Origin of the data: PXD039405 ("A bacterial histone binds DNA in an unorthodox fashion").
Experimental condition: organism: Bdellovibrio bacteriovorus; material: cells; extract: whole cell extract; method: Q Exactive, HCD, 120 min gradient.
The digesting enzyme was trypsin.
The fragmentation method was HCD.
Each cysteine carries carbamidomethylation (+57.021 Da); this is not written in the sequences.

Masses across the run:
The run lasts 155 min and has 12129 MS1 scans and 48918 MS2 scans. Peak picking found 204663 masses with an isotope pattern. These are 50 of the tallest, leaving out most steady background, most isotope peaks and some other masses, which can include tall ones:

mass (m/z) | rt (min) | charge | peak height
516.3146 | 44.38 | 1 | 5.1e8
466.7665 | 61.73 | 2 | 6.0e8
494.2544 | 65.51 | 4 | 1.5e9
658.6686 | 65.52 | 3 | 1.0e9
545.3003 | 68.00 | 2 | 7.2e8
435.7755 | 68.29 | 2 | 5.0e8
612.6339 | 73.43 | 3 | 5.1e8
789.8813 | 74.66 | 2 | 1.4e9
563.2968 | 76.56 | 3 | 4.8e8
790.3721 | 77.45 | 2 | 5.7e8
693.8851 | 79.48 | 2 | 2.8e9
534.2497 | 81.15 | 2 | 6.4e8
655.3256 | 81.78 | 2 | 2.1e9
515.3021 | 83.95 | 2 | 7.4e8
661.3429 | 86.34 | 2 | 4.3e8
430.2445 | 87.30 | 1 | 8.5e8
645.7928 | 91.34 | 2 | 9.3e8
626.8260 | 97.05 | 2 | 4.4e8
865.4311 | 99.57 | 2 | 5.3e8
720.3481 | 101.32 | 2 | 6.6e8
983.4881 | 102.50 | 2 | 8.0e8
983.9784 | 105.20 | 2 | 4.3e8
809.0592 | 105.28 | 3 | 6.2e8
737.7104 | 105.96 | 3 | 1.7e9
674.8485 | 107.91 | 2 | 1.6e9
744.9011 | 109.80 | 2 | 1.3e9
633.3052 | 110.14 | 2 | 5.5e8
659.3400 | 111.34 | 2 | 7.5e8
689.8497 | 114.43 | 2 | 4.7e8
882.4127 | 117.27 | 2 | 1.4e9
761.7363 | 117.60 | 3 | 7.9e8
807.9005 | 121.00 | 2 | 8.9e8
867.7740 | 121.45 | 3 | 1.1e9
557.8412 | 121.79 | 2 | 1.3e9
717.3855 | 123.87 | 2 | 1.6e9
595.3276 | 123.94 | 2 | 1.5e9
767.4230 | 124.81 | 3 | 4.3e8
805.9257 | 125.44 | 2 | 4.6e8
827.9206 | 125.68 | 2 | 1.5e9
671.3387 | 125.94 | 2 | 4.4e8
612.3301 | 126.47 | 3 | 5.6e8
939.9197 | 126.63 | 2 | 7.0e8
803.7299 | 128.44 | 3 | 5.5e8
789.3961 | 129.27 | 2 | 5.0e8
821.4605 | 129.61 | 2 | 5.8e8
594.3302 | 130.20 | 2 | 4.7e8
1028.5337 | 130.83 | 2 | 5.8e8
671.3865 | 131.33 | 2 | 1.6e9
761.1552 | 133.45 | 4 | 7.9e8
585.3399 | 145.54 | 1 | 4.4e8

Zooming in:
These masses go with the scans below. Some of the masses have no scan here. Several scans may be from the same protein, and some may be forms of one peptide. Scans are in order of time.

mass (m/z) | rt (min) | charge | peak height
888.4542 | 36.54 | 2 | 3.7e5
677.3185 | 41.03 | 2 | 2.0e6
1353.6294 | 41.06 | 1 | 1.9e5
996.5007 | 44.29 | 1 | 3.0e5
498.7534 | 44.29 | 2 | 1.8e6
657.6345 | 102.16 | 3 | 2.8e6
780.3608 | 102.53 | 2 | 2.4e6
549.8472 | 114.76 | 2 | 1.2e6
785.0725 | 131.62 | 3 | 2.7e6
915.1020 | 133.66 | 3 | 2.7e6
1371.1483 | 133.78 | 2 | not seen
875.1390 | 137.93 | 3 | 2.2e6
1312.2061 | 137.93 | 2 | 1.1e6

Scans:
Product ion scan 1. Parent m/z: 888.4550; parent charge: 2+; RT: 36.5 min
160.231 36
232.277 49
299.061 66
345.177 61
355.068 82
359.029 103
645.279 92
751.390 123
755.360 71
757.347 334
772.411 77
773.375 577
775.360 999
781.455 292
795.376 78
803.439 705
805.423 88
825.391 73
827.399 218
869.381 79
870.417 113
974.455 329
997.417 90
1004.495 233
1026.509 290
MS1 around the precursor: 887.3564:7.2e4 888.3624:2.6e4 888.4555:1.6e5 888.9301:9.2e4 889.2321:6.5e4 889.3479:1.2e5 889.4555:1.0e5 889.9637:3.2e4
Ions assigned: nothing assigned
Top candidate: none found

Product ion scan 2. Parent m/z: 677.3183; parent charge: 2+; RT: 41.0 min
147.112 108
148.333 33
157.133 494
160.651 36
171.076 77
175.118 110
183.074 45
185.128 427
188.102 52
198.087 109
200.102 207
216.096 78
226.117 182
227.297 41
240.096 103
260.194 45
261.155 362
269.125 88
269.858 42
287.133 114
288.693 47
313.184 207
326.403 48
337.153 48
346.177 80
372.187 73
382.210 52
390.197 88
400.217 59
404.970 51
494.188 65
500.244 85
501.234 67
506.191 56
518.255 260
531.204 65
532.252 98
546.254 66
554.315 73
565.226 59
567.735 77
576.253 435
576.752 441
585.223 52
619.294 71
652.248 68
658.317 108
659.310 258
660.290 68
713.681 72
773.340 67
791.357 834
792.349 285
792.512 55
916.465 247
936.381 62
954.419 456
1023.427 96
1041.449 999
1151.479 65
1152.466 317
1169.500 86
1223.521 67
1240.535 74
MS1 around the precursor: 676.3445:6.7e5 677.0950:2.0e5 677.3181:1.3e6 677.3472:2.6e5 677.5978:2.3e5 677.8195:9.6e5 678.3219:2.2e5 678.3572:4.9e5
Ions assigned:
147.112 y1
157.133 a2
185.128 b2
188.102 internal-QS-CO
198.087 internal-QS-H2O
200.102 internal-AQ
216.096 internal-QS
261.155 y2
269.125 internal-AQS-H2O
287.133 internal-AQS
313.184 b3
372.187 y3-H2O
382.210 b4-H2O
390.197 y3
400.217 b4
494.188 internal-QSYD
500.244 y4-H2O
501.234 y4-NH3
518.255 y4
546.254 b5-NH3
576.253 y10-H2O(2+)
576.752 y10-NH3(2+)
619.294 y5
658.317 y6-H2O
660.290 b6-H2O
773.340 y7-H2O
791.357 y7
954.419 y8
1023.427 y9-H2O
1041.449 y9
1151.479 y10-H2O
1152.466 y10-NH3
1169.500 y10
1223.521 y11-NH3
1240.535 y11
Top candidate: LAQSYDGTQENK [99%]
Protein: Organic solvent tolerance protein (ostA, Q6MLA3)

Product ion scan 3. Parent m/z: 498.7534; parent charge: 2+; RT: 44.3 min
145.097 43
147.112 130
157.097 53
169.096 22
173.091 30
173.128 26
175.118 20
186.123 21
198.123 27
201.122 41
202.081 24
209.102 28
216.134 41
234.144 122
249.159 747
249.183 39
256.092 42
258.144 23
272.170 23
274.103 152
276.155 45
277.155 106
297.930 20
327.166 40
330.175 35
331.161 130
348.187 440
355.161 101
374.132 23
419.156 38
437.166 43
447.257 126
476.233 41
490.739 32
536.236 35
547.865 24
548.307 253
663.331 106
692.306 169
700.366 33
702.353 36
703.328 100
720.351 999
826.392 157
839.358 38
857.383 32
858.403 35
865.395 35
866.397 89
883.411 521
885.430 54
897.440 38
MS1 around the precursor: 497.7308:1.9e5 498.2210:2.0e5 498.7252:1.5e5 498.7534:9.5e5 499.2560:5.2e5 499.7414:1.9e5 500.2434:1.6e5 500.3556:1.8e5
Ions assigned:
147.112 y1
173.128 internal-TV-CO
201.122 internal-TV
202.081 internal-NS
216.134 y2-H2O
234.144 y2
249.159 a2
256.092 internal-GDT-H2O
274.103 internal-GDT
277.155 b2
330.175 y3-H2O
331.161 y3-NH3
348.187 y3
437.166 internal-YGDT
447.257 y4
548.307 y5
663.331 y6
702.353 y7-H2O
703.328 y7-NH3
720.351 y7
865.395 y8-H2O
866.397 y8-NH3
883.411 y8
Top candidate: IYGDTVNSK [99%]
Protein: Organic solvent tolerance protein (ostA, Q6MLA3)

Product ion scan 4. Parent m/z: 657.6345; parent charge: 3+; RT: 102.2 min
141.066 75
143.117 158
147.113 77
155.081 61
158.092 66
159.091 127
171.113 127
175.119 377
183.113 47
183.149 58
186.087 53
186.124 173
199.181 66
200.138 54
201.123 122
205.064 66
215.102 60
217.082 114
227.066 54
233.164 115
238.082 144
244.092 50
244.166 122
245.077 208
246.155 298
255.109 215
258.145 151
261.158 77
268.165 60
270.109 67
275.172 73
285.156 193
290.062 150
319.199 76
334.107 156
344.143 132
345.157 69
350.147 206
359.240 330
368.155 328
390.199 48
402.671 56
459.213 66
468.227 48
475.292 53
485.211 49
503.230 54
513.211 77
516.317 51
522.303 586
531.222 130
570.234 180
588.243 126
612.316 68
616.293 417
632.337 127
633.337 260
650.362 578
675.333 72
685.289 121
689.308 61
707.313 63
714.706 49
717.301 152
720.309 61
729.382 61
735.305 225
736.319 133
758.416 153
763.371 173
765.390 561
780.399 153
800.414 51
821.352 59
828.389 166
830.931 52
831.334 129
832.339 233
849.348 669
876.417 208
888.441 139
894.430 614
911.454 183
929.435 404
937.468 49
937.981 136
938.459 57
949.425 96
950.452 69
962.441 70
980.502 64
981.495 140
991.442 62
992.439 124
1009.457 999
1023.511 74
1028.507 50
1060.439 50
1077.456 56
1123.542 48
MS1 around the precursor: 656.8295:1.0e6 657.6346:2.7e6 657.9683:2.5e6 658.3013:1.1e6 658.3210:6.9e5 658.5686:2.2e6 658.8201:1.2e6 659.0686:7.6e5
Ions assigned:
158.092 y1-NH3
175.119 y1
217.082 internal-DE-CO
227.066 internal-DE-H2O
244.092 internal-DQ
245.077 internal-DE
246.155 y2
350.147 b3-H2O
359.240 y3
368.155 b3
513.211 b4-H2O
522.303 y4
531.222 b4
570.234 b5-H2O
588.243 b5
633.337 y5-NH3
650.362 y5
707.313 a6
717.301 b6-H2O
735.305 b6
765.390 y6
821.352 a7
831.334 b7-H2O
849.348 b7
876.417 y7-H2O
894.430 y7
962.441 b8
991.442 y8-H2O
992.439 y8-NH3
1009.457 y8
1060.439 b9-NH3
1077.456 b9
Top candidate: ETHYGFNIDEDQYLAR [99%]
Protein: Organic solvent tolerance protein (ostA, Q6MLA3)

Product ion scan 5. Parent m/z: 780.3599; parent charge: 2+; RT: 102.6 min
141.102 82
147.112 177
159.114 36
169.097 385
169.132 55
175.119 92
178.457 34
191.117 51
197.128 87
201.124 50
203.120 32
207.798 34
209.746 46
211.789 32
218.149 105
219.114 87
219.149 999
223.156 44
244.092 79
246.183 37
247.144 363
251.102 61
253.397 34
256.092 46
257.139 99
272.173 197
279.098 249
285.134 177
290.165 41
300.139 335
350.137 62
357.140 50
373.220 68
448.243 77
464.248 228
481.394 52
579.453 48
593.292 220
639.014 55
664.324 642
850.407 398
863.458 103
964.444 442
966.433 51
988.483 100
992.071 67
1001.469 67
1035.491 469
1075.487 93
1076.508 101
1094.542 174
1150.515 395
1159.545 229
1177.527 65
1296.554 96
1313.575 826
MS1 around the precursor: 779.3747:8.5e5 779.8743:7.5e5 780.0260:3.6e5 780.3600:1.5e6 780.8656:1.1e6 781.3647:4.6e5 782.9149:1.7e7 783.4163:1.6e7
Ions assigned:
175.119 y1
219.149 a2
247.144 b2
251.102 internal-YD-CO
279.098 internal-YD
350.137 internal-YDA
464.248 y4
593.292 y5
664.324 y6
850.407 y7
964.444 y8
1035.491 y9
1150.515 y10
1296.554 y11-NH3
1313.575 y11
Top candidate: FVYDANWAESTTR [99%]
Protein: Organic solvent tolerance protein (ostA, Q6MLA3)

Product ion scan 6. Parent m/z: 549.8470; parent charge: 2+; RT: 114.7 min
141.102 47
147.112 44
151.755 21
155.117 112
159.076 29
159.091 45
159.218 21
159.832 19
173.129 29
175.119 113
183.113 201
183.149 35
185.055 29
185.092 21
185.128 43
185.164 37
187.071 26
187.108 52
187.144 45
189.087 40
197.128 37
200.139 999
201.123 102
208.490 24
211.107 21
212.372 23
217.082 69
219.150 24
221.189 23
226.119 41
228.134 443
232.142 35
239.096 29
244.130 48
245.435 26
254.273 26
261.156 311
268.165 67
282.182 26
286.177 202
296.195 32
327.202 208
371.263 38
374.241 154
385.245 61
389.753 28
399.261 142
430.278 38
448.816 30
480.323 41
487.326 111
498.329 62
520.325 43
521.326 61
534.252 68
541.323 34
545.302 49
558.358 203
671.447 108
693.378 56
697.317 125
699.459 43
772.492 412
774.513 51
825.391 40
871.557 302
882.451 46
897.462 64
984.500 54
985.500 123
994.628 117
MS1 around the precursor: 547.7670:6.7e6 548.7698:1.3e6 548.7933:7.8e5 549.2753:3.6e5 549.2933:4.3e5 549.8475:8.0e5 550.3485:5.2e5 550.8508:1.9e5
Ions assigned:
147.112 y1
173.129 internal-VT-CO
183.113 internal-VT-H2O
185.128 internal-LA
200.139 a2
201.123 internal-VT
211.107 b2-NH3
228.134 b2
244.130 y2-NH3
261.156 y2
268.165 internal-TLA-H2O
286.177 internal-TLA
327.202 b3
374.241 y3
385.245 internal-VTLA
399.261 internal-TLAL
487.326 y4
558.358 y5
671.447 y6
772.492 y7
871.557 y8
Top candidate: NLVTLALINK [99%]
Protein: Organic solvent tolerance protein (ostA, Q6MLA3)

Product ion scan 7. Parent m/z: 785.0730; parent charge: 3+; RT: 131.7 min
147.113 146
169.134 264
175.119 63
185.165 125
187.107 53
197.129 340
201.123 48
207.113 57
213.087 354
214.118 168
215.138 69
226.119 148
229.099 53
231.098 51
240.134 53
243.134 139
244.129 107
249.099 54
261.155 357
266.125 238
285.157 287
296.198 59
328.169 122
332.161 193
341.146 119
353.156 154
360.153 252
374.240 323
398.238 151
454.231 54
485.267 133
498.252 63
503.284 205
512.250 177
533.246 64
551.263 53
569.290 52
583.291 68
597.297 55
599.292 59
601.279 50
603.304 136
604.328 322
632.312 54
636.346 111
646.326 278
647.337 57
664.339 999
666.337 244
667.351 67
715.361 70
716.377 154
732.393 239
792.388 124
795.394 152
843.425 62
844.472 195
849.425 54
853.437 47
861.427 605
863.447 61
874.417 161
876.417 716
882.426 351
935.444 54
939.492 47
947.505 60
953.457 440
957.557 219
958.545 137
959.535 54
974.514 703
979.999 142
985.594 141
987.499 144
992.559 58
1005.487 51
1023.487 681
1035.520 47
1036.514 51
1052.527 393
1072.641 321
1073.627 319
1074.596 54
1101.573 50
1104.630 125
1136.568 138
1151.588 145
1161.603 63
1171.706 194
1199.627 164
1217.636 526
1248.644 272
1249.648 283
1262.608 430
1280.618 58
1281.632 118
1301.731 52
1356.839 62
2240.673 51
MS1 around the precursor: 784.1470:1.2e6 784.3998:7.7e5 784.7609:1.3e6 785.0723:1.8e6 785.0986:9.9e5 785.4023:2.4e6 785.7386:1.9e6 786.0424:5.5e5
Ions assigned:
147.113 y1
187.107 internal-SV
197.129 internal-TL-H2O
213.087 internal-PD
215.138 internal-TL
231.098 internal-TE
243.134 internal-LE
244.129 y2-NH3
249.099 b2-NH3
261.155 y2
266.125 b2
353.156 b3
360.153 internal-PDF
374.240 y3
485.267 y4-H2O
503.284 y4
512.250 b9(2+)
533.246 b5-H2O
551.263 b5
597.297 b11(2+)
604.328 y5
632.312 b12-NH3(2+)
636.346 a6
646.326 b6-H2O
664.339 b6
715.361 y6-NH3
732.393 y6
843.425 y7-H2O
861.427 y7
876.417 b8
974.514 y8
1005.487 b9-H2O
1023.487 b9
1136.568 b10
1199.627 y11-H2O
1217.636 y11
1262.608 b12-H2O
1280.618 b12
Top candidate: HQSPTLPDFLGSVLEQTELNK [99%]
Protein: Uncharacterized protein (Bd1096, Q6MNY0)

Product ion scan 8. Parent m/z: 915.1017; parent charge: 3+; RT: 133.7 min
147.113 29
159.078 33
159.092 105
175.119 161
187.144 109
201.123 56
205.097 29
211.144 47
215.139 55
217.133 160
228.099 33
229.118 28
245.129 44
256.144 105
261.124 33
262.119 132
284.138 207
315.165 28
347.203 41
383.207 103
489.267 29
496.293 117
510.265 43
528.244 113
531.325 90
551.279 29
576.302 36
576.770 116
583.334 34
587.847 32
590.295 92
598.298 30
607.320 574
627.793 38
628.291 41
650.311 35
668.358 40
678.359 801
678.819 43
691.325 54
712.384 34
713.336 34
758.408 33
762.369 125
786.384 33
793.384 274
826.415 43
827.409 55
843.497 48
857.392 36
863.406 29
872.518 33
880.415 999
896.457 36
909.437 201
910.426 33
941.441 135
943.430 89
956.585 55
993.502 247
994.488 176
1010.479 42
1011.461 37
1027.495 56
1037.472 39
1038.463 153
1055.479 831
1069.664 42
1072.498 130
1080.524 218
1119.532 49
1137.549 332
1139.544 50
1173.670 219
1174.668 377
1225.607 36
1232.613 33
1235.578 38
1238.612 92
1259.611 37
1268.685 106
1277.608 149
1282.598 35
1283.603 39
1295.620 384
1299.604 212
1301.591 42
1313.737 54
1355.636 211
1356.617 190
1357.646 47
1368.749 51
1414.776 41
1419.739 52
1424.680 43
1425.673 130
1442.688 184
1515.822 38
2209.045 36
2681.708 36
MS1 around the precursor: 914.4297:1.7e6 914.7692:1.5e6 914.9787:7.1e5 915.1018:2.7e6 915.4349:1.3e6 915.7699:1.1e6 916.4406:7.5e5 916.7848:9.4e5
Ions assigned:
159.078 internal-GT
159.092 immonium W
175.119 y1
201.123 internal-SI
205.097 internal-FG
211.144 b2
217.133 internal-PF-CO
245.129 internal-PF
256.144 internal-PW-CO
261.124 internal-PY
284.138 internal-PW
315.165 internal-VSQ
347.203 y3
383.207 internal-PWV
496.293 b4
510.265 y4
583.334 b5
590.295 y5-NH3
598.298 internal-PWVSQ
607.320 y5
678.359 y6
713.336 y14-NH3(2+)
786.384 y15-H2O(2+)
793.384 y7
826.415 b7
880.415 y8
941.441 b8
993.502 y9
1037.472 b9-H2O
1038.463 b9-NH3
1055.479 b9
1080.524 y10
1119.532 y11-H2O
1137.549 y11
1238.612 y12
1277.608 y13-H2O
1295.620 y13
1299.604 b11
1424.680 y14-H2O
1425.673 y14-NH3
1442.688 y14
Top candidate: LPWVSQDDNPFFGTGSISDAPYTAR via the M+2 peak [99%]
Protein: Organic solvent tolerance protein (ostA, Q6MLA3)

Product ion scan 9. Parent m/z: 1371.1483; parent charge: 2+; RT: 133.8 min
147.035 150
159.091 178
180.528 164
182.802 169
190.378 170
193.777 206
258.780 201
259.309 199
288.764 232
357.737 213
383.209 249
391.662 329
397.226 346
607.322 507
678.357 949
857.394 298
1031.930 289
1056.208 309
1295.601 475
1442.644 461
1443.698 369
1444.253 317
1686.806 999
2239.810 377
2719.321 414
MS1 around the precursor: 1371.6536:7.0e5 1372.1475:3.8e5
Ions assigned:
159.091 immonium W
383.209 internal-PWV
397.226 b3
607.322 y5
678.357 y6
1295.601 y13
1686.806 y16
Top candidate: LPWVSQDDNPFFGTGSISDAPYTAR [60%]
Protein: Organic solvent tolerance protein (ostA, Q6MLA3), if the peptide is right

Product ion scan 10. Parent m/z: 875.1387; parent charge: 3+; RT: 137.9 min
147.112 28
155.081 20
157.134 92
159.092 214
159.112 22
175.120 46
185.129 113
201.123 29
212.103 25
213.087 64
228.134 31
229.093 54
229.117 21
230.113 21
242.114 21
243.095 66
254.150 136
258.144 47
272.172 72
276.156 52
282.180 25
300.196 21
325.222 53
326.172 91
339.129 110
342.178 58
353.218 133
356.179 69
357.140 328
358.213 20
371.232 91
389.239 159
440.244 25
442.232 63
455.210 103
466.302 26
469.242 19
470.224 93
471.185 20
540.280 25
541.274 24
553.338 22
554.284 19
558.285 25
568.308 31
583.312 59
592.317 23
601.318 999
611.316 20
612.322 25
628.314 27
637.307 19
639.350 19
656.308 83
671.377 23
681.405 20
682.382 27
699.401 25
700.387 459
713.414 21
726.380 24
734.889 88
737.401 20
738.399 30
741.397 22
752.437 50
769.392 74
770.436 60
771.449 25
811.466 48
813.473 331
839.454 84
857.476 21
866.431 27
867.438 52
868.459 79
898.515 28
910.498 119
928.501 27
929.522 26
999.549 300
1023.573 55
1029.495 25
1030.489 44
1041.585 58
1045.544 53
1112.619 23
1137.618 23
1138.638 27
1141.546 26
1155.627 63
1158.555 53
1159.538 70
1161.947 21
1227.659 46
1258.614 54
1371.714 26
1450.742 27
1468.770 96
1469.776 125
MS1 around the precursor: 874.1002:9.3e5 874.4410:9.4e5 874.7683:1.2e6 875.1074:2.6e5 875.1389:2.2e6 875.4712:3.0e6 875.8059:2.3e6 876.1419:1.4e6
Ions assigned:
147.112 y1
155.081 internal-PG
157.134 a2
159.092 immonium W
185.129 b2
201.123 internal-LS
212.103 internal-NP
213.087 internal-PD
228.134 internal-LN
229.117 internal-DL
230.113 internal-ASA
242.114 internal-PGS
254.150 b3-H2O
258.144 y2-H2O
276.156 y2
326.172 internal-PDL
342.178 y6-NH3(2+)
353.218 b4-H2O
357.140 internal-PGSD
371.232 b4
389.239 y3
455.210 internal-PDLE
466.302 b5-H2O
470.224 internal-PGSDL
553.338 b6-H2O
583.312 y5-H2O
601.318 y5
656.308 internal-PGSDLW
681.405 b7-H2O
682.382 b7-NH3
699.401 b7
700.387 y6
726.380 y13-NH3(2+)
734.889 y13(2+)
752.437 b8-H2O
770.436 b8
813.473 y7
839.454 b9-H2O
857.476 b9
910.498 b10-H2O
928.501 b10
999.549 y8
1023.573 b11-H2O
1041.585 b11
1112.619 y9
1137.618 b12-H2O
1155.627 b12
1227.659 y10
1371.714 y12
1450.742 y13-H2O
1468.770 y13
1469.776 y13 isotope
Top candidate: ALSVLSQASALNPGSDLWIVPDLEK [99%]
Protein: Uncharacterized protein (Bd1096, Q6MNY0)

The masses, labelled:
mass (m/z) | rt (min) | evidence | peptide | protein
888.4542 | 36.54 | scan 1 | no label | -
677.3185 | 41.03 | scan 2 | LAQSYDGTQENK | ostA
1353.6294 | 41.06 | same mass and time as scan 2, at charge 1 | LAQSYDGTQENK | ostA
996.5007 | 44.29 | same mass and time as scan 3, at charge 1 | IYGDTVNSK | ostA
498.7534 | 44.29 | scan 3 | IYGDTVNSK | ostA
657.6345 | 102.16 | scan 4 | ETHYGFNIDEDQYLAR | ostA
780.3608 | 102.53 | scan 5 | FVYDANWAESTTR | ostA
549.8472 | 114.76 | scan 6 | NLVTLALINK | ostA
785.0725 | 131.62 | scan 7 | HQSPTLPDFLGSVLEQTELNK | Uncharacterized protein (Q6MNY0)
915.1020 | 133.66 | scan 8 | LPWVSQDDNPFFGTGSISDAPYTAR via the M+2 peak | ostA
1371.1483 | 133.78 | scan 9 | LPWVSQDDNPFFGTGSISDAPYTAR (uncertain) | ostA, if the peptide is right
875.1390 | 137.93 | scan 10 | ALSVLSQASALNPGSDLWIVPDLEK | Uncharacterized protein (Q6MNY0)
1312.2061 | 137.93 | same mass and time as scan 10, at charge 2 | ALSVLSQASALNPGSDLWIVPDLEK | Uncharacterized protein (Q6MNY0)

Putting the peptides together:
- Scans 2, 3, 4, 5, 6 and 8: 6 peptides of Organic solvent tolerance protein (ostA, Q6MLA3). These scans cover residues 489-504, 520-528, 545-569, 595-604, 625-636 and 730-742 of its 803 residues. Scan 9 may belong here too.
- Scans 7 and 10: 2 peptides of Uncharacterized protein (Bd1096, Q6MNY0). These scans cover residues 2-26 and 47-67 of its 150 residues.